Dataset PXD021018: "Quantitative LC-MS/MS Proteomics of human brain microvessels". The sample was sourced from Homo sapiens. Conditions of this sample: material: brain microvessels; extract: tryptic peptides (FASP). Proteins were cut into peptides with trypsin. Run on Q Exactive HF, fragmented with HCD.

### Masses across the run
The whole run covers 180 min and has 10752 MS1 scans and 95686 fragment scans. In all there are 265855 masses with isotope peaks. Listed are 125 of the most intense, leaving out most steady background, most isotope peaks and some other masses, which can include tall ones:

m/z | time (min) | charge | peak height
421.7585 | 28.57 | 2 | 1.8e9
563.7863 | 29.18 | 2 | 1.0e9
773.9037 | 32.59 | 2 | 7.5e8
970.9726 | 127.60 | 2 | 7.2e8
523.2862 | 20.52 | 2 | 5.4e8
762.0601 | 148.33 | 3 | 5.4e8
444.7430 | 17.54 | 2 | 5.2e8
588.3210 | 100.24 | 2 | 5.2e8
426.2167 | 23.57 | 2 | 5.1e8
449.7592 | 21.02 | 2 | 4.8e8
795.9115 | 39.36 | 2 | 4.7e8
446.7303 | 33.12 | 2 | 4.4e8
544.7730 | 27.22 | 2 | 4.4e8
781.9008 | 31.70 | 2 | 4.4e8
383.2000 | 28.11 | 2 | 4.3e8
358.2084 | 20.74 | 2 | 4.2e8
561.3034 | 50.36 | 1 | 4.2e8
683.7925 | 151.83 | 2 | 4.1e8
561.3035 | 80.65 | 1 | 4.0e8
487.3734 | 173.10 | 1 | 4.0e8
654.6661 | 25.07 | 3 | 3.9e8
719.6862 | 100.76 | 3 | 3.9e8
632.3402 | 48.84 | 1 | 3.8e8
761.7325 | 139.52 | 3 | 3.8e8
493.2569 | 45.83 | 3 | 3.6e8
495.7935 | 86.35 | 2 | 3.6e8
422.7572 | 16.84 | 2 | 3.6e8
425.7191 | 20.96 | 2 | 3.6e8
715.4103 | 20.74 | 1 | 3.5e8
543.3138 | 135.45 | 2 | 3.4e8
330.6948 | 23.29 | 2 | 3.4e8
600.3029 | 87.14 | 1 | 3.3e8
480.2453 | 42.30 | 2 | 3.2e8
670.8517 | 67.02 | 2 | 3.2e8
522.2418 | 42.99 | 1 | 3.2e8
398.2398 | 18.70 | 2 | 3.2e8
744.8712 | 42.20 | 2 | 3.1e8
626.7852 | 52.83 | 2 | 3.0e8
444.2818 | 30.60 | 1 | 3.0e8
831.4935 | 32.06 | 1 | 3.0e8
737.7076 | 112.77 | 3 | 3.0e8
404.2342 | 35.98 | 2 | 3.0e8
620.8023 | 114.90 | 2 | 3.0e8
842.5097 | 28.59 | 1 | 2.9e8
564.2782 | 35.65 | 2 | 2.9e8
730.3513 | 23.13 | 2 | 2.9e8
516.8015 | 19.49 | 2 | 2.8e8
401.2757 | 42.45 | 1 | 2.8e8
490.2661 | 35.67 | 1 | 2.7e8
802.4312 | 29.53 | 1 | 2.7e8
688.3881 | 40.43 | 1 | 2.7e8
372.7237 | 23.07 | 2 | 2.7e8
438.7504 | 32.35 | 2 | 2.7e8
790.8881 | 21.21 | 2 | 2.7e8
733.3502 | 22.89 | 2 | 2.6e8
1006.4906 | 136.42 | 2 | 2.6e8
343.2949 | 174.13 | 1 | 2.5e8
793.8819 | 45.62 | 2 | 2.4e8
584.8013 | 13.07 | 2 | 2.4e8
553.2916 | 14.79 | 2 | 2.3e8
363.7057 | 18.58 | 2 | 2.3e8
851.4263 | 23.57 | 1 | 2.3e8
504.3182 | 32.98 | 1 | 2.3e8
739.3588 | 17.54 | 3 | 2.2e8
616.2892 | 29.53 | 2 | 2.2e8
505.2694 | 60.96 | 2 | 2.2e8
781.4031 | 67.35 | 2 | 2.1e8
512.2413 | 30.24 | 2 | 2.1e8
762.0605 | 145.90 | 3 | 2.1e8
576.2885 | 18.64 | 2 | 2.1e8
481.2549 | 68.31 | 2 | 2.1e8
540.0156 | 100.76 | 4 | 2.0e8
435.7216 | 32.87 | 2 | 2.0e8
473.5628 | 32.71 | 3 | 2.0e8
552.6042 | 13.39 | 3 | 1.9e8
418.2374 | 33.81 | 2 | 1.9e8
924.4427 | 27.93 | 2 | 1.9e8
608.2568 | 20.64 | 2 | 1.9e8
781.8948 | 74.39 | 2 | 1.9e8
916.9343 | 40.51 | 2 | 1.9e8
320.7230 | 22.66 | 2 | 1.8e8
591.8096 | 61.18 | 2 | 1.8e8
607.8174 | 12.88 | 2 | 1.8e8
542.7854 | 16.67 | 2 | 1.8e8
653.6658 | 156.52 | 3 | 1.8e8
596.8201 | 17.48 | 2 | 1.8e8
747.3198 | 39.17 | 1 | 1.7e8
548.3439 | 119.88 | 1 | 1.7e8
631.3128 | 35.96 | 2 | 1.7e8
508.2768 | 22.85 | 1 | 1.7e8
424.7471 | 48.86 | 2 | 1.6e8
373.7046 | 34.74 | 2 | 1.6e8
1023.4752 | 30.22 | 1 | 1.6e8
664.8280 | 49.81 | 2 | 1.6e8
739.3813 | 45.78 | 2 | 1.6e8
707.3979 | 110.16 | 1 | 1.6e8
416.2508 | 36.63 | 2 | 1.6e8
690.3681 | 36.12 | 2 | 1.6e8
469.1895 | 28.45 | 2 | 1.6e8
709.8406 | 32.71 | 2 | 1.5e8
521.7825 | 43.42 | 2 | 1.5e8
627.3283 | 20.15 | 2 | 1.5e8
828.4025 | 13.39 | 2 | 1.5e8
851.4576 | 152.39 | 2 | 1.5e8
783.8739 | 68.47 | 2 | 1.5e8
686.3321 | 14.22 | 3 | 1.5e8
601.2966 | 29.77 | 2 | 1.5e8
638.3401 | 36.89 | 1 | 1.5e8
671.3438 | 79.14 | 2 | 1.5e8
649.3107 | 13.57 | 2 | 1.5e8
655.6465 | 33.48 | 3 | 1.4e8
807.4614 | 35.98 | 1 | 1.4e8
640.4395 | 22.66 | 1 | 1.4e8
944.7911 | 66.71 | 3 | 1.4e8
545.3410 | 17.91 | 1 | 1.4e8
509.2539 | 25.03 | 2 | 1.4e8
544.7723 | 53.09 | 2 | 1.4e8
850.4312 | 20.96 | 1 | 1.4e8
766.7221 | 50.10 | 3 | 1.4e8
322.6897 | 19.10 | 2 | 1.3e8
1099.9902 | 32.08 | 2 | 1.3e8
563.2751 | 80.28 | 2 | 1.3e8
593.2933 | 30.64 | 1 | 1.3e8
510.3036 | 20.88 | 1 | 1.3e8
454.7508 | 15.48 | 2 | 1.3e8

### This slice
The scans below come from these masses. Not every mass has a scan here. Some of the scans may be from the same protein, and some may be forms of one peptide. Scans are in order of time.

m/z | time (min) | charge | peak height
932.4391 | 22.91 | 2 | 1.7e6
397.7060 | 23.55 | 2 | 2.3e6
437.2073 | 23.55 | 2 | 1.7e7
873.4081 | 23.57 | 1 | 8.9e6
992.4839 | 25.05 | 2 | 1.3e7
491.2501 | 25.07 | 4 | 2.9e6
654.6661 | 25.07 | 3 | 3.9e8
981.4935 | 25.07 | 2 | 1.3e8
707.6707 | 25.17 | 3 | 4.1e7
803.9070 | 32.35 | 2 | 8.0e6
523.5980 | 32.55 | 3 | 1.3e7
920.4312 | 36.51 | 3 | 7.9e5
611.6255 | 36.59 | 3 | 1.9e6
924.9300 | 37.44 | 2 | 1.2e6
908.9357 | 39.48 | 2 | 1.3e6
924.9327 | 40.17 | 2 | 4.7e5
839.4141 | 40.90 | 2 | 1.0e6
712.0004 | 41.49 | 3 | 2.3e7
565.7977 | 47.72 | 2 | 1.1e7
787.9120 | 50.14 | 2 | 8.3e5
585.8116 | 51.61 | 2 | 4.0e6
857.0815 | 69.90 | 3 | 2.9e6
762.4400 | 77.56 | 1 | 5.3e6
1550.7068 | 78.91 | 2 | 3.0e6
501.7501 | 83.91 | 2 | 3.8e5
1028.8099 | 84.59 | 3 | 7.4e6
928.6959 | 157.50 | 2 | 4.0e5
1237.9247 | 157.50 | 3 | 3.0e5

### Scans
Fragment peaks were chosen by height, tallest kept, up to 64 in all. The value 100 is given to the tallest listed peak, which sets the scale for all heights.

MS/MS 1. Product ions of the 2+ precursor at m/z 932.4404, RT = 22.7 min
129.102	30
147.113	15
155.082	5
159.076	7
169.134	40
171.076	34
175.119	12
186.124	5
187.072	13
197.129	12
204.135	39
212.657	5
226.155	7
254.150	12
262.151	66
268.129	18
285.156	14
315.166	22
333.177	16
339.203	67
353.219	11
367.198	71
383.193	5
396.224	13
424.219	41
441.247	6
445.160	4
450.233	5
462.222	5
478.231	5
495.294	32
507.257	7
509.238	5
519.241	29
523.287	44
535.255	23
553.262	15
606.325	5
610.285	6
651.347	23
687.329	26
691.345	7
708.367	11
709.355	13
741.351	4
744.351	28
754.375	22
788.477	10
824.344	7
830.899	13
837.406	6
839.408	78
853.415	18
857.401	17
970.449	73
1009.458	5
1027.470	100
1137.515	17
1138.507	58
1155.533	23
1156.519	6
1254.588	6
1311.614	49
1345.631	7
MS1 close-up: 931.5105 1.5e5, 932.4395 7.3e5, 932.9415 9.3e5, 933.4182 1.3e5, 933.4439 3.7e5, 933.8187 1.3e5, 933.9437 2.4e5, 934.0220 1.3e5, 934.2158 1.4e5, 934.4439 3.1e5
Top candidate: GEP(ox)GPVGVQGP(ox)P(ox)GPAGEEGK (more likely than not, 75%)
Peak labels: y1 147.113 | y2 204.135 | y3 333.177 | y4 462.222 | y5 519.241 | y7 687.329 | y8 744.351 | y9 857.401 | y10 970.449 | y11 1027.470 | y12 1155.533 | y13 1254.588 | y14 1311.614 | y16(2+) 754.375 | y18(2+) 839.408 | b2 187.072 | b6 553.262 | b7 610.285 | b8 709.355 | b9 837.406 | b15 1345.631 | y1-H2O 129.102 | y2-H2O 186.124 | y3-H2O 315.166 | y11-H2O 1009.458 | y12-H2O 1137.515 | y12-NH3 1138.507 | y18-NH3(2+) 830.899 | b6-H2O 535.255 | b8-H2O 691.345 | a2 159.076 | int GP 155.082 | int PV-CO 169.134 | int P(ox)G 171.076 | int PV 197.129 | int GPV 254.150 | int P(ox)GP 268.129 | int GVQ 285.156 | int PVGV 353.219 | int P(ox)GPV 367.198 | int P(ox)GPVG 424.219 | int P(ox)P(ox)GPAG 509.238 | int P(ox)GPVGV 523.287

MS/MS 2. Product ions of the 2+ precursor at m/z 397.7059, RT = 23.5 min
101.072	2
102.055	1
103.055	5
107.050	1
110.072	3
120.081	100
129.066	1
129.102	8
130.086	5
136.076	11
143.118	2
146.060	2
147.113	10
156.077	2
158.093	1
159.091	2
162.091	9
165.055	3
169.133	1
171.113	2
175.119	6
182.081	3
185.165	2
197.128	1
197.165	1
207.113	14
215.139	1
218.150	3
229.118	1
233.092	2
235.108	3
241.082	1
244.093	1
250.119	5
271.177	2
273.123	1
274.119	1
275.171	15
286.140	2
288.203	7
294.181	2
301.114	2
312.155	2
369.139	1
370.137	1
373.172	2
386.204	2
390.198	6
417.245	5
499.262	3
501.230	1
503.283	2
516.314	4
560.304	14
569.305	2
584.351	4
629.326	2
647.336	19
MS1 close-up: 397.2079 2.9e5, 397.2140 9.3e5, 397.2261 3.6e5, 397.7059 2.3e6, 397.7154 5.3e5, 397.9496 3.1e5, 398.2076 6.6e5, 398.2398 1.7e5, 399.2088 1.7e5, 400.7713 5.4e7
Top candidate: FSGLDGAK (almost certain, 99%)
Peak labels: y1 147.113 | y2 218.150 | y3 275.171 | y4 390.198 | y5 503.283 | y6 560.304 | y7 647.336 | b2 235.108 | y1-H2O 129.102 | y1-NH3 130.086 | y4-NH3 373.172 | y7-H2O 629.326 | b3-H2O 274.119 | a2 207.113 | int GA-CO 101.072 | int GA 129.066 | int GL-CO 143.118 | int GL 171.113 | int LD 229.118 | int DGA 244.093 | int GLD 286.140 | imm(F) 120.081

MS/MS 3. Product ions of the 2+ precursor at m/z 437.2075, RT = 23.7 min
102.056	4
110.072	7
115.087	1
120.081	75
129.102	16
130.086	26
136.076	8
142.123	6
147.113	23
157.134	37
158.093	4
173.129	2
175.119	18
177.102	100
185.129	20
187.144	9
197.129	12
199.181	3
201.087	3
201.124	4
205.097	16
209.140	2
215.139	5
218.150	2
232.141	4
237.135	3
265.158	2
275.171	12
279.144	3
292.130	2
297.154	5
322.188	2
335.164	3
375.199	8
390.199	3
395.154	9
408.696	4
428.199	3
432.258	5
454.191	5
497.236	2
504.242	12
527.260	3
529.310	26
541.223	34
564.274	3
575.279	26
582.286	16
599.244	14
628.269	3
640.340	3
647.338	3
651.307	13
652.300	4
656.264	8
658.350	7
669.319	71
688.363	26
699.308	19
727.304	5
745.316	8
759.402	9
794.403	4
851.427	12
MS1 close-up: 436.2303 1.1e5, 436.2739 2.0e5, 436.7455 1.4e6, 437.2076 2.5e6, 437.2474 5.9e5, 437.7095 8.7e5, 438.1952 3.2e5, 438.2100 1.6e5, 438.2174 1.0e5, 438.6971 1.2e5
Relative to scan 2, the neutral mass is about 79.00 Da heavier. The two peak together, so the shorter may have broken off the longer in the ion source. Shared peaks include that scan's y1, y2 and y3. Shifted by that mass: scan 2's y5 to 582.286 (y6 here).
Top candidate: GFSGLDGAK with a sodium ion in place of a proton (+21.982 Da); the site is not settled (highly likely, 90%)
Peak labels: y1 147.113 | y2 218.150 | y3 275.171 | y6 582.286 | y7 669.319 | y7(2+) 335.164 | y8(2+) 408.696 | b2 205.097 | b3 292.130 | b6 599.244 | b7 656.264 | b8 727.304 | y1-H2O 129.102 | y1-NH3 130.086 | y2-NH3 201.124 | y4-NH3 395.154 | y6-H2O 564.274 | y7-H2O 651.307 | a2 177.102 | a7 628.269 | a8 699.308 | precursor-H2O(2+) 428.199 | imm(F) 120.081

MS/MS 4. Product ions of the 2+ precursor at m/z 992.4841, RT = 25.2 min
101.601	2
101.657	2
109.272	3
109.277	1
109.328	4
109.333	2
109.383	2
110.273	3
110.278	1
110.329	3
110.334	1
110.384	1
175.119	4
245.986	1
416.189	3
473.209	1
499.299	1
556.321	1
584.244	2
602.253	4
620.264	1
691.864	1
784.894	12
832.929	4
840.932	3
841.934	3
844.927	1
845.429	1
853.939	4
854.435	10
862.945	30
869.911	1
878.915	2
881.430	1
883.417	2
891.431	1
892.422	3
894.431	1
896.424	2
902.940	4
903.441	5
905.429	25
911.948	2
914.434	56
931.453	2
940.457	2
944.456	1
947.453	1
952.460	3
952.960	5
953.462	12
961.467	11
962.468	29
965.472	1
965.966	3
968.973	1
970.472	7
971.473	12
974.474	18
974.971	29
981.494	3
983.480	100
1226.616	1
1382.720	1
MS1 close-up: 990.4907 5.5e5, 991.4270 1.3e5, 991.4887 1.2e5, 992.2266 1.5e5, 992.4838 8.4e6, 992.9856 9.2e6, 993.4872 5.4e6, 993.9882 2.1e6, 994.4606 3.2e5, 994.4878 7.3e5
Top candidate: unassigned

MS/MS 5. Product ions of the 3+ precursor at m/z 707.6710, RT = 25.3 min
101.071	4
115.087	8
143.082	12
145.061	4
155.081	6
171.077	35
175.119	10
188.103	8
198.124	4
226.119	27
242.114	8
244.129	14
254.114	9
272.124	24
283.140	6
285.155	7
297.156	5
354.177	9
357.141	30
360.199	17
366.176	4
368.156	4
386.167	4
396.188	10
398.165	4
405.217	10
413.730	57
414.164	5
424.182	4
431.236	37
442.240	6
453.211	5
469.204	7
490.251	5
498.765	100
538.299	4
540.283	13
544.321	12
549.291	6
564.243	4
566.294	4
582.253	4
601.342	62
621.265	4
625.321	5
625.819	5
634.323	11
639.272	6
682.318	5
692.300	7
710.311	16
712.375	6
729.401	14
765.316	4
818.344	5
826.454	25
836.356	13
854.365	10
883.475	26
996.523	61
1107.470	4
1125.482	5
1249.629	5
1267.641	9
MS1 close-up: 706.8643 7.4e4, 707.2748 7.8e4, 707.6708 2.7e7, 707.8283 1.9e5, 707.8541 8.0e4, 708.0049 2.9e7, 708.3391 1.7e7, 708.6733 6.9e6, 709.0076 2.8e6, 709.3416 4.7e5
Top candidate: GSP(ox)GADGPAGAP(ox)GTP(ox)GPQGIAGQR (about even, 45%)
Peak labels: y1 175.119 | y3 360.199 | y4 431.236 | y5 544.321 | y6 601.342 | y7 729.401 | y8 826.454 | y8(2+) 413.730 | y9 883.475 | y9(2+) 442.240 | y10 996.523 | y10(2+) 498.765 | y11(2+) 549.291 | y13 1267.641 | y13(2+) 634.323 | b2 145.061 | b5 386.167 | b11 854.365 | b14 1125.482 | y7-NH3 712.375 | y8-NH3(2+) 405.217 | y10-NH3(2+) 490.251 | y11-H2O(2+) 540.283 | y13-H2O 1249.629 | y13-H2O(2+) 625.321 | b5-H2O 368.156 | b10-H2O 765.316 | b11-H2O 836.356 | b14-H2O 1107.470 | int P(ox)G-CO 143.082 | int GP 155.081 | int P(ox)G 171.077 | int PQ-CO 198.124 | int PQ 226.119 | int P(ox)GA 242.114 | int P(ox)GT-H2O 254.114 | int P(ox)GT 272.124 | int GPQ 283.140 | int PAGA 297.156 | int P(ox)GAD 357.141 | int P(ox)GPQ 396.188 | int P(ox)GADG 414.164 | int P(ox)GPQG 453.211 | int P(ox)GPQGI 566.294 | imm(Q) 101.071 | y13-H2O(2+) M+1 625.819

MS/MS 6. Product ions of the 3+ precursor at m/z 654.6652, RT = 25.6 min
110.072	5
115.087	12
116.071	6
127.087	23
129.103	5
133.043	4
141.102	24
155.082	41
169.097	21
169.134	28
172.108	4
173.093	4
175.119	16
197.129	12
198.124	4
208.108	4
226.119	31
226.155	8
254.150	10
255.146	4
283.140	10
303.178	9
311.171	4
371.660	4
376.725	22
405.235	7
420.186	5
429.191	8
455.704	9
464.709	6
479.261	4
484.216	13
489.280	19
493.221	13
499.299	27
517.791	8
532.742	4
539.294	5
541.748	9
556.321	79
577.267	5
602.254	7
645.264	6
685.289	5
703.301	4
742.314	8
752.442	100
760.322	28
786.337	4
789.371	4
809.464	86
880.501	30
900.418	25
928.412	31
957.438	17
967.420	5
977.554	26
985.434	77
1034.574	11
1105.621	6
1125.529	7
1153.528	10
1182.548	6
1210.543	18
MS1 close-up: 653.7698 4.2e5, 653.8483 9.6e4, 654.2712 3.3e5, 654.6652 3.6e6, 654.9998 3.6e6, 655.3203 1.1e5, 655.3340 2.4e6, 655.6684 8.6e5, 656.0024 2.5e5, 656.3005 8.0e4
Top candidate: SGDRGETGPAGPAGPVGPVGAR (almost certain, 99%)
Peak labels: y1 175.119 | y3 303.178 | y5 499.299 | y6 556.321 | y8 752.442 | y8(2+) 376.725 | y9 809.464 | y9(2+) 405.235 | y10 880.501 | y11 977.554 | y11(2+) 489.280 | y12 1034.574 | y12(2+) 517.791 | y13 1105.621 | b6 602.254 | b7 703.301 | b8 760.322 | b9(2+) 429.191 | b10 928.412 | b10(2+) 464.709 | b11 985.434 | b11(2+) 493.221 | b12(2+) 541.748 | b13 1153.528 | b13(2+) 577.267 | b14 1210.543 | y6-NH3 539.294 | b7-H2O 685.289 | b8-H2O 742.314 | b8-H2O(2+) 371.660 | b9-H2O(2+) 420.186 | b10-H2O(2+) 455.704 | b11-H2O 967.420 | b11-H2O(2+) 484.216 | b12-H2O(2+) 532.742 | a10 900.418 | a11 957.438 | a13 1125.529 | a14 1182.548 | int GP-CO 127.087 | int PA-CO 141.102 | int GP 155.082 | int PA 169.097 | int PV-CO 169.134 | int PV 197.129 | int GPA 226.119 | int GPV 254.150 | int GPAG 283.140 | int GPVG 311.171 | int PAGPVG 479.261

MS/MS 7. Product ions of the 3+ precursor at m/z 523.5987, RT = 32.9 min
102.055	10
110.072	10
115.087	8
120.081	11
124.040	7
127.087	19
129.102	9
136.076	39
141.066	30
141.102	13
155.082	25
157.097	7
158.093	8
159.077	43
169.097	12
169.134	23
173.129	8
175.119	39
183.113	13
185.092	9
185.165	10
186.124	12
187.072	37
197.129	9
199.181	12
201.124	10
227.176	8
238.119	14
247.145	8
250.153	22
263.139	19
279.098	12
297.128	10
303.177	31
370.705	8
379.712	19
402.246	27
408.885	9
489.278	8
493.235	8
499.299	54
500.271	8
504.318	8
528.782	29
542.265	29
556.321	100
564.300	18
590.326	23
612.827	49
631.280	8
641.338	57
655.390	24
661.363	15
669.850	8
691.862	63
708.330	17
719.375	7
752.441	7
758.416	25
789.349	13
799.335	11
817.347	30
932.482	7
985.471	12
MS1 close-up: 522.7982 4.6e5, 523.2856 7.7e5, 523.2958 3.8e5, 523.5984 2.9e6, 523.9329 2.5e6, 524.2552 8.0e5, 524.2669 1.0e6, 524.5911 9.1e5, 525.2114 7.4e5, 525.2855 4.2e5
Top candidate: unassigned

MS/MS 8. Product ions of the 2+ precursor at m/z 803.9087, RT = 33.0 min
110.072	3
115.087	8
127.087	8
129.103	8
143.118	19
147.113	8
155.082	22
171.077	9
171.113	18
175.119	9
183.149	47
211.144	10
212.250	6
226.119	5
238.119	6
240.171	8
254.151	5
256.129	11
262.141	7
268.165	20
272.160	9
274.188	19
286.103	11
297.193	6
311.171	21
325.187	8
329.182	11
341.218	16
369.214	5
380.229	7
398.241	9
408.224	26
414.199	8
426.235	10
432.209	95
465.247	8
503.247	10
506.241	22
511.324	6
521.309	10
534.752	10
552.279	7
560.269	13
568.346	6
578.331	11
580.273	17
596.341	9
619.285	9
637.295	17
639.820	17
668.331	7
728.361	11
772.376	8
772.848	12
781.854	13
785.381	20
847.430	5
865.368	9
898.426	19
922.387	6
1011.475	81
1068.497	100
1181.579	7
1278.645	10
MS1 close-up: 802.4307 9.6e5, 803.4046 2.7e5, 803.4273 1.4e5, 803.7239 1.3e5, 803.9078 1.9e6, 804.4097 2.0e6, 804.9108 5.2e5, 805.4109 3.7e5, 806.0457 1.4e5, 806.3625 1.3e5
Top candidate: GLTGPIGP(ox)P(ox)GPAGAP(ox)GDK (more likely than not, 75%)
Peak labels: y1 147.113 | y2 262.141 | y4 432.209 | y5 503.247 | y6 560.269 | y8 728.361 | y9 785.381 | y10 898.426 | y11 1011.475 | y11(2+) 506.241 | y12 1068.497 | y12(2+) 534.752 | y13 1181.579 | y14 1278.645 | y14(2+) 639.820 | y15(2+) 668.331 | b2 171.113 | b3 272.160 | b4 329.182 | b5 426.235 | b7 596.341 | y1-H2O 129.103 | y4-H2O 414.199 | b3-H2O 254.151 | b4-H2O 311.171 | b5-H2O 408.224 | b6-H2O 521.309 | b7-H2O 578.331 | a2 143.118 | a5 398.241 | a7 568.346 | int GP-CO 127.087 | int GP 155.082 | int GP(ox) 171.077 | int PI-CO 183.149 | int PI 211.144 | int GPA 226.119 | int TGP-H2O 238.119 | int TGP 256.129 | int GPI 268.165 | int P(ox)GD 286.103 | int GPIG 325.187 | int LTGP 369.214

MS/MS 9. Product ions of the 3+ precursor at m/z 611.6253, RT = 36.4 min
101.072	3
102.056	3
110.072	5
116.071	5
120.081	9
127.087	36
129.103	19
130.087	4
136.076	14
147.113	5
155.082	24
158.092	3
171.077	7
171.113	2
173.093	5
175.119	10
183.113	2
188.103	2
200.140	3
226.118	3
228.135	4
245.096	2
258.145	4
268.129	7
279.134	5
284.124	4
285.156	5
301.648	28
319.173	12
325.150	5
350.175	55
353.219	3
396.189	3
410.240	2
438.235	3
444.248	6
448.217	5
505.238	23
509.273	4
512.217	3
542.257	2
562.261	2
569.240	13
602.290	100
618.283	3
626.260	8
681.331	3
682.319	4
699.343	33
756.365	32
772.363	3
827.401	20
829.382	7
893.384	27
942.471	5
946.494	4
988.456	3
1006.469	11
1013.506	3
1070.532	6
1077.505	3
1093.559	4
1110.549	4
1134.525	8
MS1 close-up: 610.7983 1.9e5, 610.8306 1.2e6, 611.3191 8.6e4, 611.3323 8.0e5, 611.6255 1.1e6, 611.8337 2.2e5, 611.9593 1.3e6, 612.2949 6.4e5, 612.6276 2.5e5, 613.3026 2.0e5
Top candidate: GPP(ox)GPM(ox)GPP(ox)GLAGPPGESGR (about even, 45%); else GPP(ox)GP(ox)MGPP(ox)GLAGPPGESGR (less likely, 20%)
Peak labels (best match): y1 175.119 | y3 319.173 | y4 448.217 | y5 505.238 | y6 602.290 | y6(2+) 301.648 | y7 699.343 | y7(2+) 350.175 | y8 756.365 | y9 827.401 | y12 1110.549 | b2 155.082 | b3 268.129 | b4 325.150 | b6 569.240 | b7 626.260 | b10 893.384 | b11 1006.469 | b12 1077.505 | b13 1134.525 | y1-NH3 158.092 | y7-H2O 681.331 | y7-NH3 682.319 | b7-CH4SO 562.261 | b9-CH4SO 772.363 | b10-CH4SO 829.382 | b11-CH4SO 942.471 | b11-H2O 988.456 | b12-CH4SO 1013.506 | b13-CH4SO 1070.532 | a2 127.087 | int P(ox)G 171.077 | int GL 171.113 | int AGP 226.118 | int PM(ox) 245.096 | int PGE 284.124 | int PP(ox)GLAG 509.273 | int PP(ox)GPM(ox) 512.217 | imm(E) 102.056

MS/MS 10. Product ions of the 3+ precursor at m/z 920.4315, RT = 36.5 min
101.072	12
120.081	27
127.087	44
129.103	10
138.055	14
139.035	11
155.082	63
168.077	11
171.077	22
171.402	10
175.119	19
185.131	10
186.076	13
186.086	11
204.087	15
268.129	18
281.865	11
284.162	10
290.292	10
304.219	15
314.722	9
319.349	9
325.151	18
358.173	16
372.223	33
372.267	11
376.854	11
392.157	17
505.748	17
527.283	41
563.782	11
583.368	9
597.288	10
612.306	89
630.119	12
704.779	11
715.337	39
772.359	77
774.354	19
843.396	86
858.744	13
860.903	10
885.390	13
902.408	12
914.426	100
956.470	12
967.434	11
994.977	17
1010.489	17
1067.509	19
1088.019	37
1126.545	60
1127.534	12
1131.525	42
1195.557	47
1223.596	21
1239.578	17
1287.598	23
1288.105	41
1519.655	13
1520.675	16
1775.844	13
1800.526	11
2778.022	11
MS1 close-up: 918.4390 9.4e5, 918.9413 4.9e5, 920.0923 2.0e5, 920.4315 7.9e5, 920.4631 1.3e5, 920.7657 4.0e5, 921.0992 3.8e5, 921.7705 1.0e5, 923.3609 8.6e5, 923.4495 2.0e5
Top candidate: QGPSGASGERGPP(ox)GPMGPP(ox)GLAGPP(ox)GESGR (less likely, 30%)
Peak labels: y1 175.119 | y7 715.337 | y7(2+) 358.173 | y8 772.359 | y9 843.396 | y10 956.470 | y12 1126.545 | y12(2+) 563.782 | y13 1223.596 | y13(2+) 612.306 | y19 1775.844 | y21(2+) 994.977 | y23(2+) 1088.019 | y24(2+) 1131.525 | y26(2+) 1195.557 | y28(2+) 1287.598 | y28(3+) 858.744 | b2 186.086 | b20(2+) 902.408 | y17-H2O(2+) 774.354 | b2-H2O 168.077 | b11-NH3 967.434 | b17-NH3 1519.655 | a1 101.072 | precursor-H2O(3+) 914.426 | int GP-CO 127.087 | int GP 155.082 | int P(ox)G 171.077 | int GPP(ox) 268.129 | int P(ox)GL 284.162 | int GPP(ox)G 325.151 | y28(2+) M+1 1288.105

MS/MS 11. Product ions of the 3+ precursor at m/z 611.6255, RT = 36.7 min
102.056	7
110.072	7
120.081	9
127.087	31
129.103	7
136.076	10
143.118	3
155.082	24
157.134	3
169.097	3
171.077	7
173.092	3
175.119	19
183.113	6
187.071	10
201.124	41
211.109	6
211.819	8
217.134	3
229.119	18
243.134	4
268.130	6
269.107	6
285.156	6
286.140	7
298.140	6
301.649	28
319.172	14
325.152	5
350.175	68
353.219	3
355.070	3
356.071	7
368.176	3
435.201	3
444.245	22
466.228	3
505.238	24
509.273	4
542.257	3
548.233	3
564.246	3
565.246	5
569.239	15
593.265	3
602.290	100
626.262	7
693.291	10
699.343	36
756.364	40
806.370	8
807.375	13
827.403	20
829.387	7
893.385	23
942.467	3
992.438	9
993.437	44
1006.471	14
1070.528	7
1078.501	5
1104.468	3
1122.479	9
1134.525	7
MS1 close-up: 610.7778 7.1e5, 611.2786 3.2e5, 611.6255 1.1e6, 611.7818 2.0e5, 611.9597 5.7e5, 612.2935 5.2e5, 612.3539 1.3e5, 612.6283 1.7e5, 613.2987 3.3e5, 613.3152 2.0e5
Top candidate: GPP(ox)GPM(ox)GPP(ox)GLAGPPGESGR (about even, 40%); else GPP(ox)GP(ox)MGPP(ox)GLAGPPGESGR (less likely, 25%)
Peak labels (best match): y1 175.119 | y3 319.172 | y5 505.238 | y6 602.290 | y6(2+) 301.649 | y7 699.343 | y7(2+) 350.175 | y8 756.364 | y9 827.403 | b2 155.082 | b3 268.130 | b4 325.152 | b6 569.239 | b7 626.262 | b10 893.385 | b11 1006.471 | b13 1134.525 | b10-CH4SO 829.387 | b11-CH4SO 942.467 | b13-CH4SO 1070.528 | a2 127.087 | int P(ox)G 171.077 | int PP(ox)-CO 183.113 | int GE 187.071 | int PP(ox) 211.109 | int PP(ox)GLAG 509.273 | imm(E) 102.056

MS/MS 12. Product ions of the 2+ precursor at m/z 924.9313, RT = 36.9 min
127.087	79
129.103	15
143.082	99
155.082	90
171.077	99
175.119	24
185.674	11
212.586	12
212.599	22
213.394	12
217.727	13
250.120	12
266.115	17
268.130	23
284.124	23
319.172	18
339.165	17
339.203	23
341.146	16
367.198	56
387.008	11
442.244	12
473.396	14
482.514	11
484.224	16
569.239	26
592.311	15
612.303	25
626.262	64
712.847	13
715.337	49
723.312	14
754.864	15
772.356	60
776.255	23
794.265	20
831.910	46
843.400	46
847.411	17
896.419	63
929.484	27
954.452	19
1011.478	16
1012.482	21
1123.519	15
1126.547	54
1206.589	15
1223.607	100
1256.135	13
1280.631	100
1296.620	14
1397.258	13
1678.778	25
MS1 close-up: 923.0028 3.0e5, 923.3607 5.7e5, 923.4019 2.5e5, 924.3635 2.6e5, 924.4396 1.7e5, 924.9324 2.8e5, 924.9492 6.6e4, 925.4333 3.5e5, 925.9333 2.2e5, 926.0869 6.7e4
Top candidate: GP(ox)P(ox)GPMGPP(ox)GLAGPP(ox)GESGR (more likely than not, 70%)
Peak labels: y1 175.119 | y3 319.172 | y7 715.337 | y8 772.356 | y9 843.400 | y12 1126.547 | y13 1223.607 | y13(2+) 612.303 | y14 1280.631 | y16(2+) 754.864 | y18 1678.778 | y19(2+) 896.419 | b2 171.077 | b3 284.124 | b4 341.146 | b6 569.239 | b7 626.262 | b8 723.312 | b3-H2O 266.115 | a2 143.082 | int GP-CO 127.087 | int GP 155.082 | int P(ox)GP 268.130 | int AGPP(ox) 339.165 | int LAGP 339.203

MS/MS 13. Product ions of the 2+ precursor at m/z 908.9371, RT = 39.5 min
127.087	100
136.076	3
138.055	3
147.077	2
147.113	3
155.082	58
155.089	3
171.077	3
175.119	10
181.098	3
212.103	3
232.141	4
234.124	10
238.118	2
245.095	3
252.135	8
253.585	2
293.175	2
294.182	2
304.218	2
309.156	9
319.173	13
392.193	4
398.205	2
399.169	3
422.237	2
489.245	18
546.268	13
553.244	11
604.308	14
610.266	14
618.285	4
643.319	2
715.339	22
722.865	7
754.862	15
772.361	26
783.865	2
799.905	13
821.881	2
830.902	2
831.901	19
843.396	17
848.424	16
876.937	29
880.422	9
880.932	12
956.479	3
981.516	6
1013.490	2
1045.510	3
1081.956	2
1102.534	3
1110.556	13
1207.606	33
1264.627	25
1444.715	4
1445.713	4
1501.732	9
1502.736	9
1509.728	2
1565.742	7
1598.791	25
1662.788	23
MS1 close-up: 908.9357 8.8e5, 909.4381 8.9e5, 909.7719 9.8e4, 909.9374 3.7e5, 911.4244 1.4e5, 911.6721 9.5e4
Top candidate: GPPGPM(ox)GPPGLAGPP(ox)GESGR (about even, 60%); else GPPGP(ox)MGPPGLAGPP(ox)GESGR (less likely, 15%)
Peak labels (best match): y1 175.119 | y2 232.141 | y3 319.173 | y6 618.285 | y7 715.339 | y8 772.361 | y9 843.396 | y10 956.479 | y12 1110.556 | y13 1207.606 | y13(2+) 604.308 | y14 1264.627 | y16(2+) 754.862 | y17 1565.742 | y18 1662.788 | y18(2+) 831.901 | y19(2+) 880.422 | b2 155.082 | b3 252.135 | b4 309.156 | b6 553.244 | b7 610.266 | b12 1045.510 | b13 1102.534 | y16-CH4SO 1444.715 | y16-CH4SO(2+) 722.865 | y17-CH4SO 1501.732 | y18-CH4SO 1598.791 | y18-CH4SO(2+) 799.905 | y19-CH4SO(2+) 848.424 | b3-H2O 234.124 | b6-CH4SO 489.245 | b7-CH4SO 546.268 | b8-CH4SO 643.319 | b12-CH4SO 981.516 | a2 127.087 | precursor-CH4SO(2+) 876.937 | int P(ox)G 171.077 | int PM(ox) 245.095 | int PGPM(ox) 399.169 | y16-CH4SO M+1 1445.713 | y17-CH4SO M+1 1502.736

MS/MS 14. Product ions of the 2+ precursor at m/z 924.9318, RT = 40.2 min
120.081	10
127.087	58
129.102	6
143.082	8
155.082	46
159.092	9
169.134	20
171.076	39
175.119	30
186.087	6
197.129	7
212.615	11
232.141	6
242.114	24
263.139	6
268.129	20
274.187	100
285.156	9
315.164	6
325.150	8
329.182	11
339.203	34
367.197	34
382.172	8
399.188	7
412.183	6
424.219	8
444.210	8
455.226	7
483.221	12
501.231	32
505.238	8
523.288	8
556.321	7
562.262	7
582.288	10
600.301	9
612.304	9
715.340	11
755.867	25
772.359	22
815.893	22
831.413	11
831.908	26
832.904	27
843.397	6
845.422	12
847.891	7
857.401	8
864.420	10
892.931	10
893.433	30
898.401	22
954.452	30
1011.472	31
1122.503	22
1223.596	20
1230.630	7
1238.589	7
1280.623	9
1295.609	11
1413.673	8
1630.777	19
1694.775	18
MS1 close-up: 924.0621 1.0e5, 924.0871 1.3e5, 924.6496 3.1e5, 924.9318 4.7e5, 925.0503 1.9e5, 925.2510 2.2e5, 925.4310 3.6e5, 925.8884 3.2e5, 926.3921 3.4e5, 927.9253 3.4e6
Top candidate: GPP(ox)GPM(ox)GPP(ox)GLAGPP(ox)GESGR (about even, 50%); else GPP(ox)GP(ox)MGPP(ox)GLAGPP(ox)GESGR (less likely, 15%)
Peak labels (best match): y1 175.119 | y2 232.141 | y5 505.238 | y7 715.340 | y8 772.359 | y9 843.397 | y13 1223.596 | y13(2+) 612.304 | y14 1280.623 | y18 1694.775 | y18(2+) 847.891 | b2 155.082 | b3 268.129 | b4 325.150 | y18-CH4SO 1630.777 | y18-CH4SO(2+) 815.893 | b7-CH4SO 562.262 | a2 127.087 | precursor-CH4SO(2+) 892.931 | int LAGP 339.203

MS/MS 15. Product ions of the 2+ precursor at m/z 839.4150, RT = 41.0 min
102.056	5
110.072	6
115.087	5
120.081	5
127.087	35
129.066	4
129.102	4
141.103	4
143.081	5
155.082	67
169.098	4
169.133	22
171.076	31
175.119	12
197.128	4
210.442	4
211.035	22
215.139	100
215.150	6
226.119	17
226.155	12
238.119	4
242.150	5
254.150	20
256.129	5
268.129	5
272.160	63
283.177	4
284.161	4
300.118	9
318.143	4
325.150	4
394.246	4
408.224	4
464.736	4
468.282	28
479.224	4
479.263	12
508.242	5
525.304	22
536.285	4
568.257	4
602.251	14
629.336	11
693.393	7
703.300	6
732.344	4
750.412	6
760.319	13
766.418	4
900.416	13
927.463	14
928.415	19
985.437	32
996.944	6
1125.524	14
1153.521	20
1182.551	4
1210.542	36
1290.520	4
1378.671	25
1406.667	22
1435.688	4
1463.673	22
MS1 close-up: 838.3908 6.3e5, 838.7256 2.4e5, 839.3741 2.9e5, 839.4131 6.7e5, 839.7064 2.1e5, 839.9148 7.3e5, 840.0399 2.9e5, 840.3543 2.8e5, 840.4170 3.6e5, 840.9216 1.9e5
Relative to scan 6, this peptide measures about 284.16 Da lighter. Recurring here: scan 6's b6, b7, b8, b10, b11, b13 and b14. Shifted by that mass: that scan's y5 to 215.139 (y2 here), y6 to 272.160 (y3 here), y8 to 468.282 (y5 here), y9 to 525.304 (y6 here), y11 to 693.393 (y8 here).
Top candidate: SGDRGETGPAGPAGPVGPV (almost certain, 99%)
Peak labels: y2 215.139 | y3 272.160 | y5 468.282 | y6 525.304 | y8 693.393 | y9 750.412 | b6 602.251 | b7 703.300 | b8 760.319 | b10 928.415 | b11 985.437 | b13 1153.521 | b14 1210.542 | b16 1406.667 | b17 1463.673 | b17(2+) 732.344 | y2-H2O 197.128 | y3-H2O 254.150 | b13-H2O(2+) 568.257 | a10 900.416 | a13 1125.524 | a14 1182.551 | a16 1378.671 | a17 1435.688 | int GP-CO 127.087 | int AG 129.066 | int PA-CO 141.103 | int GP 155.082 | int PA 169.098 | int GPA 226.119 | int TGP-H2O 238.119 | int TGP 256.129 | int PAGPVG 479.263 | imm(E) 102.056

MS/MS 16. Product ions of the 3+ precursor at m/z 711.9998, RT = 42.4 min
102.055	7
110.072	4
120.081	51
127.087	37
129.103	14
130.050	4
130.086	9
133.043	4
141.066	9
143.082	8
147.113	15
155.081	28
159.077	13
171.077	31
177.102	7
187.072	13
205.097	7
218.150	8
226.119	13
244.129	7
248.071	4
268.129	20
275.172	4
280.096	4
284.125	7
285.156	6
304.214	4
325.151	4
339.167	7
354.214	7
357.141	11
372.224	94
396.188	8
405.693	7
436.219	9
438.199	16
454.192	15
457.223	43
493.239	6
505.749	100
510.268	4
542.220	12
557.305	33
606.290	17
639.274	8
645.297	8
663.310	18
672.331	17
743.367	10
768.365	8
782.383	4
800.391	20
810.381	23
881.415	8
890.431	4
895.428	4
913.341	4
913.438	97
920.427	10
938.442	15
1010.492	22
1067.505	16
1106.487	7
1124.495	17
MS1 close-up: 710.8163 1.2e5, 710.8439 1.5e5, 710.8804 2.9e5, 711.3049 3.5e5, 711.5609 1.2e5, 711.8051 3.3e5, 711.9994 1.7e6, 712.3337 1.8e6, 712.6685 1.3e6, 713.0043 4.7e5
Top candidate: GEP(ox)GPP(ox)GPAGFAGPP(ox)GADGQPGAK (more likely than not, 65%)
Peak labels: y1 147.113 | y2 218.150 | y3 275.172 | y4 372.224 | y6 557.305 | y7 672.331 | y8 743.367 | y9 800.391 | y10 913.438 | y10(2+) 457.223 | y11 1010.492 | y11(2+) 505.749 | y12 1067.505 | b2 187.072 | b4 357.141 | b5 454.192 | b13 1124.495 | y1-H2O 129.103 | y1-NH3 130.086 | y4-H2O 354.214 | y9-H2O 782.383 | y10-H2O 895.428 | y15-NH3(2+) 663.310 | b13-H2O 1106.487 | a2 159.077 | int GP-CO 127.087 | int P(ox)G-CO 143.082 | int GP 155.081 | int P(ox)G 171.077 | int GF-CO 177.102 | int GF 205.097 | int QP 226.119 | int P(ox)GP 268.129 | int GPP(ox)G 325.151 | int P(ox)GPA 339.167 | int P(ox)GPAG 396.188 | int PP(ox)GPA 436.219 | int P(ox)GPP(ox)G 438.199 | int PP(ox)GPAG 493.239 | int P(ox)GADGQ 542.220 | imm(E) 102.055 | imm(F) 120.081

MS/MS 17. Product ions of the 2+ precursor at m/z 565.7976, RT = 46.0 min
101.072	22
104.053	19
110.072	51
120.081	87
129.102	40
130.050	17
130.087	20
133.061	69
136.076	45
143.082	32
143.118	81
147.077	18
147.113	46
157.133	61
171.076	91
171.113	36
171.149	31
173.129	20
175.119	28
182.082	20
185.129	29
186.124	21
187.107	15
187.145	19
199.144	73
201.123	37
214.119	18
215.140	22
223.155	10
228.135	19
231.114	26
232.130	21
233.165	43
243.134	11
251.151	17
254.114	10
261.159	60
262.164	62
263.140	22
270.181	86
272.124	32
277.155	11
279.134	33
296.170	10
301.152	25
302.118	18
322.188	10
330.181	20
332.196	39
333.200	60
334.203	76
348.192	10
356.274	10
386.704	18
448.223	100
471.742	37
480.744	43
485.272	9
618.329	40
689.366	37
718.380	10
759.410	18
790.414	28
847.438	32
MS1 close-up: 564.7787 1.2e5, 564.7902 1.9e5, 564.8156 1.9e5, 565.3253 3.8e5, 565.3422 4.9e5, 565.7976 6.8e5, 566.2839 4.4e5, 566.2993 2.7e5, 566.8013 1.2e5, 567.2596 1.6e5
Top candidate: GLP(ox)GTAGLP(ox)GMK (more likely than not, 80%); else GLP(ox)GTAGLPGM(ox)K (less likely, 5%)
Peak labels (best match): y1 147.113 | y4 448.223 | y6 618.329 | y7 689.366 | y8 790.414 | y9 847.438 | y10(2+) 480.744 | b2 171.113 | y1-H2O 129.102 | y1-NH3 130.087 | y6-NH3(2+) 301.152 | y8-H2O(2+) 386.704 | y10-H2O(2+) 471.742 | a2 143.118 | int P(ox)GT-H2O 254.114 | int P(ox)GT 272.124 | int P(ox)GM 302.118 | imm(M) 104.053

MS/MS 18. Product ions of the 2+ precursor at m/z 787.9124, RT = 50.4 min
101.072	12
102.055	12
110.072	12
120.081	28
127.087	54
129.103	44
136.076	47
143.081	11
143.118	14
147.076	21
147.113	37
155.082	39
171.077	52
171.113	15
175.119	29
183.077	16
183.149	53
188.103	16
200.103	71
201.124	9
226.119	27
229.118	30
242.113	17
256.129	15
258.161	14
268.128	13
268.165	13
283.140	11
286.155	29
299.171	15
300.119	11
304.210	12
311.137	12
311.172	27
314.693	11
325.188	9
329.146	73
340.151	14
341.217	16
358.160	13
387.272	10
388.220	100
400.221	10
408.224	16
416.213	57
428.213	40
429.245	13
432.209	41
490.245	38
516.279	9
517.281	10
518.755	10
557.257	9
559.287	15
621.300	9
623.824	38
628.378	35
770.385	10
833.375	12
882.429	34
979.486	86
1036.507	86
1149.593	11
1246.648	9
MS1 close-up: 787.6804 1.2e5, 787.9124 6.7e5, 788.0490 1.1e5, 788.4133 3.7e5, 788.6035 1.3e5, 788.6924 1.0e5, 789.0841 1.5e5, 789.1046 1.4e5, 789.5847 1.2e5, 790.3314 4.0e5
Top candidate: GLTGPIGPP(ox)GPAGAPGDK (less likely, 20%); else GLTGPIGPPGPAGAP(ox)GDK (less likely, 20%)
Peak labels (best match): y1 147.113 | y4 416.213 | y10 882.429 | y11 979.486 | y11(2+) 490.245 | y12 1036.507 | y12(2+) 518.755 | y13 1149.593 | y14 1246.648 | y14(2+) 623.824 | b2 171.113 | y1-H2O 129.103 | b4-H2O 311.172 | b5-H2O 408.224 | a2 143.118 | int AGA 200.103 | int GPA 226.119 | int TGP 256.129 | int GPP(ox) 268.128 | int GPI 268.165 | int GPAG 283.140 | int GPIG 325.188

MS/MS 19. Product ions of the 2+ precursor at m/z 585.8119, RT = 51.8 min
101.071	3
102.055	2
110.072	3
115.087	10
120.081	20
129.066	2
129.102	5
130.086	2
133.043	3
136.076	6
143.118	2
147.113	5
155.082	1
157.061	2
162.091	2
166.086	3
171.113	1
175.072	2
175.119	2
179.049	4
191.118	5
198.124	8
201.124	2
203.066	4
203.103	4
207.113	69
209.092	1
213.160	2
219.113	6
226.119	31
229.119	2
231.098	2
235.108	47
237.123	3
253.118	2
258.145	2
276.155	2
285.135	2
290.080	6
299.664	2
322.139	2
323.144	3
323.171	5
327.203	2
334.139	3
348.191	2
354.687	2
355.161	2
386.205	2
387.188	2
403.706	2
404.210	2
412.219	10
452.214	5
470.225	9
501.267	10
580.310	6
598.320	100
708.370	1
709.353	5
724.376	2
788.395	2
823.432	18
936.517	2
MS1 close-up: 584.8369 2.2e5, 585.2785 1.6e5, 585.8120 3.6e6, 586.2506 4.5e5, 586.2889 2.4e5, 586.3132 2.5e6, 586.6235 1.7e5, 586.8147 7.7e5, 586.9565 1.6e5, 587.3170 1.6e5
Top candidate: SFLPQPPQEK (almost certain, 99%)
Peak labels: y1 147.113 | y2 276.155 | y3 404.210 | y4 501.267 | y5 598.320 | y5(2+) 299.664 | y7 823.432 | y7(2+) 412.219 | y8 936.517 | b2 235.108 | b3 348.191 | y1-H2O 129.102 | y1-NH3 130.086 | y2-H2O 258.145 | y3-H2O 386.205 | y3-NH3 387.188 | y5-H2O 580.310 | y6-H2O 708.370 | y6-NH3 709.353 | y6-H2O(2+) 354.687 | y7-NH3(2+) 403.706 | a2 207.113 | int PQ-CO 198.124 | int PQ 226.119 | int PQP 323.171 | int PQE 355.161 | int PPQE 452.214 | imm(Q) 101.071 | imm(E) 102.055 | imm(F) 120.081

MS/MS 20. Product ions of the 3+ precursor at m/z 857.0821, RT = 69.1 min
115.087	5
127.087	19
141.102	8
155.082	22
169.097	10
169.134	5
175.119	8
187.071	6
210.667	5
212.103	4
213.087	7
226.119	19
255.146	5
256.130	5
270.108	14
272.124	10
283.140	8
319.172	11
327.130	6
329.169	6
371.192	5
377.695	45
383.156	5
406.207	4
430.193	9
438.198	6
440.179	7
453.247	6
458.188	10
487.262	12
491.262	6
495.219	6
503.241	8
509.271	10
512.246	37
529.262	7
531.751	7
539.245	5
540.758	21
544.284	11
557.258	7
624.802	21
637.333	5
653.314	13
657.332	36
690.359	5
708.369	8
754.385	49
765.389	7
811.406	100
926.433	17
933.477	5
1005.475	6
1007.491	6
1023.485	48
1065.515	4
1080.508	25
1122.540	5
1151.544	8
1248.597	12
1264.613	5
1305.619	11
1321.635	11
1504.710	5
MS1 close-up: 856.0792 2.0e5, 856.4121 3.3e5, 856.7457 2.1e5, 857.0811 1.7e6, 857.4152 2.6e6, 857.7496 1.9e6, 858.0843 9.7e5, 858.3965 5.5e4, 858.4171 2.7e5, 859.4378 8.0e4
Top candidate: not identified

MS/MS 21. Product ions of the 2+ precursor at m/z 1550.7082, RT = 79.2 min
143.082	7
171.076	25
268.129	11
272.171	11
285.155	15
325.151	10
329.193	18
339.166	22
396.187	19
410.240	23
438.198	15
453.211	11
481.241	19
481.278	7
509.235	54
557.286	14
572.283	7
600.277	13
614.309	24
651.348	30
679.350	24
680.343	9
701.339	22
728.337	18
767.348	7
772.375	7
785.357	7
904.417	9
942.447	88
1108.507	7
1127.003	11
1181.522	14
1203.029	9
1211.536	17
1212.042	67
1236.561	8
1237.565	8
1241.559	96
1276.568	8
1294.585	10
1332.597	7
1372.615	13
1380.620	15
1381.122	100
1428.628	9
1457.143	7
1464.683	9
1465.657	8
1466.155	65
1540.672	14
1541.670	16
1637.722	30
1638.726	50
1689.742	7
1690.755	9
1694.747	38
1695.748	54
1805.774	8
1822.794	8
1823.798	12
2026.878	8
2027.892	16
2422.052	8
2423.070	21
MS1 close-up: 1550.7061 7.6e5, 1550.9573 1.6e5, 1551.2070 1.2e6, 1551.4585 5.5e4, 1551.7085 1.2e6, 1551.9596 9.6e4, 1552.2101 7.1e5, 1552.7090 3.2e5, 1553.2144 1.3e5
Top candidate: GLP(ox)GPP(ox)GAP(ox)GPQGFQGPP(ox)GEP(ox)GEP(ox)GASGPMGPR (more likely than not, 65%)
Peak labels: y2 272.171 | y3 329.193 | y5 557.286 | y6 614.309 | y7 701.339 | y8 772.375 | y10 942.447 | y13 1241.559 | y16 1540.672 | y17 1637.722 | y18 1694.747 | y19 1822.794 | y21 2026.878 | y25 2422.052 | y25(2+) 1211.536 | y29(2+) 1380.620 | y31(2+) 1465.657 | y19-NH3 1805.774 | y25-NH3(2+) 1203.029 | y31-NH3(2+) 1457.143 | int P(ox)GP 268.129 | int GPP(ox)G 325.151 | int PP(ox)GA 339.166 | int P(ox)GPQ 396.187 | int P(ox)GPP(ox)G 438.198 | int P(ox)GPQG 453.211 | int P(ox)GPP(ox)GA 509.235 | int P(ox)GPQGF 600.277 | y16 M+1 1541.670 | y17 M+1 1638.726 | y18 M+1 1695.748 | y19 M+1 1823.798 | y21 M+1 2027.892 | y25 M+1 2423.070

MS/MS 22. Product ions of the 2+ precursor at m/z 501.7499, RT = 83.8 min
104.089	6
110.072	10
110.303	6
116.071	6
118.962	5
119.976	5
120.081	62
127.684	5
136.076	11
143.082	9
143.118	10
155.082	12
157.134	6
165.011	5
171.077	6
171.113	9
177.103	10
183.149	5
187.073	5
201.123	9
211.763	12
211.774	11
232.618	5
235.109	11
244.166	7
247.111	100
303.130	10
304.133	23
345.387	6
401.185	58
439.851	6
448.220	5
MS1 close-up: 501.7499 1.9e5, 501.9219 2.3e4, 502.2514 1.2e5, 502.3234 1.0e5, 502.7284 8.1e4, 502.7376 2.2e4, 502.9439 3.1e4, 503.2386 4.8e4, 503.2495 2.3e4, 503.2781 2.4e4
Top candidate: STGGISVPGPM (more likely than not, 80%)
Peak labels: y2 247.111 | y3 304.133 | y4 401.185 | b4 303.130 | b2-H2O 171.077 | int GI-CO 143.118 | int PG 155.082 | int GI 171.113 | int IS 201.123

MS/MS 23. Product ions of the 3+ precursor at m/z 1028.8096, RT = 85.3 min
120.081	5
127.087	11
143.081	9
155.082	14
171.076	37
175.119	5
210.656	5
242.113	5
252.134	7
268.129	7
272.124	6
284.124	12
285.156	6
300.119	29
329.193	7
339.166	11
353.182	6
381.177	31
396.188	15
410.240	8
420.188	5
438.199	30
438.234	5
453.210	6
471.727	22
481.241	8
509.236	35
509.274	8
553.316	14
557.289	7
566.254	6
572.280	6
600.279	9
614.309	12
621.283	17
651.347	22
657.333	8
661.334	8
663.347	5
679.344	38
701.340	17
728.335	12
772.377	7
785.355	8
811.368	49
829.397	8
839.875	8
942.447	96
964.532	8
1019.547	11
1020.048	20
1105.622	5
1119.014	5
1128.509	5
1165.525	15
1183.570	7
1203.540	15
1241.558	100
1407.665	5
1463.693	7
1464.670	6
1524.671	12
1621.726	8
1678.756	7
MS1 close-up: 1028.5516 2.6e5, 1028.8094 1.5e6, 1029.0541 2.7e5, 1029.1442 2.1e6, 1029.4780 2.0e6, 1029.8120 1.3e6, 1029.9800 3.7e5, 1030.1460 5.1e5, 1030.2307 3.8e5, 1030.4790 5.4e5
Top candidate: GLP(ox)GPP(ox)GAP(ox)GPQGFQGPPGEP(ox)GEP(ox)GASGPMGPR (less likely, 30%)
Peak labels: y1 175.119 | y3 329.193 | y5 557.289 | y6 614.309 | y7 701.340 | y8 772.377 | y9 829.397 | y10 942.447 | y10(2+) 471.727 | y12 1128.509 | y13 1241.558 | y13(2+) 621.283 | y16 1524.671 | y17 1621.726 | y17(2+) 811.368 | y18 1678.756 | y18(2+) 839.875 | y25(2+) 1203.540 | b5 438.234 | b8 679.344 | b16 1463.693 | b8-H2O 661.334 | a5 410.240 | a8 651.347 | int GP-CO 127.087 | int P(ox)G-CO 143.081 | int GP 155.082 | int P(ox)G 171.076 | int P(ox)GA 242.113 | int GPP 252.134 | int P(ox)GP 268.129 | int PGE 284.124 | int GEP(ox) 300.119 | int PP(ox)GA 339.166 | int P(ox)GPP(ox) 381.177 | int P(ox)GPQ 396.188 | int P(ox)GPP(ox)G 438.199 | int P(ox)GPQG 453.210 | int P(ox)GPP(ox)GA 509.236 | int P(ox)GPQGF 600.279 | imm(F) 120.081

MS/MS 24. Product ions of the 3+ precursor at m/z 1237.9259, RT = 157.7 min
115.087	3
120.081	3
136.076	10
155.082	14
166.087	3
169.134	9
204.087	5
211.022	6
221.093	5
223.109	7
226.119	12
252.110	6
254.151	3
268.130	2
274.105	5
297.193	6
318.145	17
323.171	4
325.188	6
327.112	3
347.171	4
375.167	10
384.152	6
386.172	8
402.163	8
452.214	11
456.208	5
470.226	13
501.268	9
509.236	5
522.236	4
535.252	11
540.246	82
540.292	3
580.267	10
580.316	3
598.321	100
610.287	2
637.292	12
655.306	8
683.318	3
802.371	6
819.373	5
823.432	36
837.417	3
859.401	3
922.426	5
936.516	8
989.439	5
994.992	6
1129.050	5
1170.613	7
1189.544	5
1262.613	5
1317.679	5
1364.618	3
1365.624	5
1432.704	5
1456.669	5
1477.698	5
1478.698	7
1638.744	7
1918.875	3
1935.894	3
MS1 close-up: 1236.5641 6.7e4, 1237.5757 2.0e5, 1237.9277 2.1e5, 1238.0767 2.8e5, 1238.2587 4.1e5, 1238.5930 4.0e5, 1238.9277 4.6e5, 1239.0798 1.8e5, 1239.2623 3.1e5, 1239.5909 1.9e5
Top candidate: TGDAGPVGPP(ox)GP(ox)PGPP(ox)GP(ox)PGPPSAGFDFSFLPQPPQEK (less likely, 10%); else TGDAGPVGP(ox)PGPP(ox)GPP(ox)GP(ox)PGPPSAGFDFSFLPQPPQEK (less likely, 10%); else TGDAGPVGP(ox)PGP(ox)PGPP(ox)GPP(ox)GPPSAGFDFSFLPQPPQEK (less likely, 10%)
Peak labels (best match): y4 501.268 | y5 598.321 | y7 823.432 | y8 936.516 | y10 1170.613 | y11 1317.679 | y12 1432.704 | y18(2+) 994.992 | b3 274.105 | b5 402.163 | b8 655.306 | b11 922.426 | b14 1189.544 | b17 1456.669 | y5-H2O 580.316 | b5-H2O 384.152 | b7-H2O 580.267 | b8-H2O 637.292 | int GP 155.082 | int PQ 226.119 | int GPV 254.151 | int GPP(ox) 268.130 | int PQP 323.171 | int AGPV 325.188 | int PPQE 452.214 | int PP(ox)GP(ox)PG 535.252 | imm(F) 120.081

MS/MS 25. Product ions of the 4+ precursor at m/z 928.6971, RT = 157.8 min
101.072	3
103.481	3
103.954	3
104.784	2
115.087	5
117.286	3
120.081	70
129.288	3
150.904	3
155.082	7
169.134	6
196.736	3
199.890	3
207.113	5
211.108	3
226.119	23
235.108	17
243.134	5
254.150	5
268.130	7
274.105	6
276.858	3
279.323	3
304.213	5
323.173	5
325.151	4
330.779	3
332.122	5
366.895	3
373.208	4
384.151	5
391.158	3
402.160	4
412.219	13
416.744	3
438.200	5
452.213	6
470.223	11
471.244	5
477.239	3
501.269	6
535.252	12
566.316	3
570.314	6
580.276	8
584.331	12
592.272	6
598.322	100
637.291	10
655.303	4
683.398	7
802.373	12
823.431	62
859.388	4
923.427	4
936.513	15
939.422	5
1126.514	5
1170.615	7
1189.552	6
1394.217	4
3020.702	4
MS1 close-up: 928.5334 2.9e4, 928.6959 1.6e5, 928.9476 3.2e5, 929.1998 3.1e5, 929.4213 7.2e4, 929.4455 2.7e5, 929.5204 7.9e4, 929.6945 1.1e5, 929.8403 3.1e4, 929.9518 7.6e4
Top candidate: TGDAGPVGPP(ox)GPP(ox)GP(ox)P(ox)GPPGPPSAGFDFSFLPQPPQEK (less likely, 15%); else TGDAGPVGP(ox)P(ox)GPPGPP(ox)GPP(ox)GPPSAGFDFSFLPQPPQEK (less likely, 15%)
Peak labels (best match): y4 501.269 | y5 598.322 | y7 823.431 | y7(2+) 412.219 | y8 936.513 | y10 1170.615 | b3 274.105 | b5 402.160 | b8 655.303 | b14 1189.552 | b5-H2O 384.151 | b7-H2O 580.276 | b8-H2O 637.291 | int GP 155.082 | int FS-CO 207.113 | int PP(ox) 211.108 | int PQ 226.119 | int FS 235.108 | int GPV 254.150 | int GPP(ox) 268.130 | int PQP 323.173 | int GPP(ox)G 325.151 | int P(ox)GPP(ox)G 438.200 | int PPQE 452.213 | int PP(ox)GPP(ox)G 535.252 | imm(Q) 101.072 | imm(F) 120.081

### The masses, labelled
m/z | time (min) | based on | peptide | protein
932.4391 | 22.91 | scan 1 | GEP(ox)GPVGVQGP(ox)P(ox)GPAGEEGK (uncertain) | COL1A1, if the peptide is right
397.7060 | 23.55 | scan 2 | FSGLDGAK | COL1A1
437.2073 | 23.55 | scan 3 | GFSGLDGAK, carrying a sodium ion in place of a proton (+21.982 Da) at an undetermined site | COL1A1
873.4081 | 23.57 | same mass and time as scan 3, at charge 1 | GFSGLDGAK, carrying a sodium ion in place of a proton (+21.982 Da) at an undetermined site | COL1A1
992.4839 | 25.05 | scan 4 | no label | -
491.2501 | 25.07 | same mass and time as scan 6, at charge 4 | SGDRGETGPAGPAGPVGPVGAR | COL1A1
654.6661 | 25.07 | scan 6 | SGDRGETGPAGPAGPVGPVGAR | COL1A1
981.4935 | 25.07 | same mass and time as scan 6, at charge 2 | SGDRGETGPAGPAGPVGPVGAR | COL1A1
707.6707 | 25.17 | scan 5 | GSP(ox)GADGPAGAP(ox)GTP(ox)GPQGIAGQR (only a guess) | COL1A1, if the peptide is right
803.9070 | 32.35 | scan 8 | GLTGPIGP(ox)P(ox)GPAGAP(ox)GDK (uncertain) | COL1A1, if the peptide is right
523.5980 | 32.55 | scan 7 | no label | -
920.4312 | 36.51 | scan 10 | QGPSGASGERGPP(ox)GPMGPP(ox)GLAGPP(ox)GESGR (only a guess) | COL1A1, if the peptide is right
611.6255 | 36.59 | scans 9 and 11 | GPP(ox)GPM(ox)GPP(ox)GLAGPPGESGR (only a guess) | COL1A1, if the peptide is right
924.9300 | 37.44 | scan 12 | GP(ox)P(ox)GPMGPP(ox)GLAGPP(ox)GESGR (uncertain) | COL1A1, if the peptide is right
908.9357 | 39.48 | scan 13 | GPPGPM(ox)GPPGLAGPP(ox)GESGR (uncertain) | COL1A1, if the peptide is right
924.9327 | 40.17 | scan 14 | GPP(ox)GPM(ox)GPP(ox)GLAGPP(ox)GESGR (only a guess) | COL1A1, if the peptide is right
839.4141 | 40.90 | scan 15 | SGDRGETGPAGPAGPVGPV | COL1A1
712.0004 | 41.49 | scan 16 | GEP(ox)GPP(ox)GPAGFAGPP(ox)GADGQPGAK (uncertain) | COL1A1, if the peptide is right
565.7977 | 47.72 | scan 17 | GLP(ox)GTAGLP(ox)GMK (site uncertain) | COL1A1
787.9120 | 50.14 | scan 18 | GLTGPIGPP(ox)GPAGAPGDK (only a guess) | COL1A1, if the peptide is right
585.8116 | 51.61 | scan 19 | SFLPQPPQEK | COL1A1
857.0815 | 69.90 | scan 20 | no label | -
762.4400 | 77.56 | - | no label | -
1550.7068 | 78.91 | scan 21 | GLP(ox)GPP(ox)GAP(ox)GPQGFQGPP(ox)GEP(ox)GEP(ox)GASGPMGPR (uncertain) | COL1A1, if the peptide is right
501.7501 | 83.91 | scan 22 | STGGISVPGPM (uncertain) | COL1A1, if the peptide is right
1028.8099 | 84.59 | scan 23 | GLP(ox)GPP(ox)GAP(ox)GPQGFQGPPGEP(ox)GEP(ox)GASGPMGPR (only a guess) | COL1A1, if the peptide is right
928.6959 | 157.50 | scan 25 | TGDAGPVGPP(ox)GPP(ox)GP(ox)P(ox)GPPGPPSAGFDFSFLPQPPQEK (only a guess) | COL1A1, if the peptide is right
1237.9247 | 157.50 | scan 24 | TGDAGPVGPP(ox)GP(ox)PGPP(ox)GP(ox)PGPPSAGFDFSFLPQPPQEK (only a guess) | COL1A1, if the peptide is right

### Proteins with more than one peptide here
- Scans 2, 3, 6, 15, 17 and 19: 6 peptides of Collagen alpha-1(I) chain (COL1A1, P02452). These scans cover residues 254-265, 269-277, 1063-1084 and 1199-1208 of its 1464 residues. Scans 1, 5, 8, 9, 10, 11, 12, 13, 14, 16, 18, 21, 22, 23, 24 and 25 may belong here too.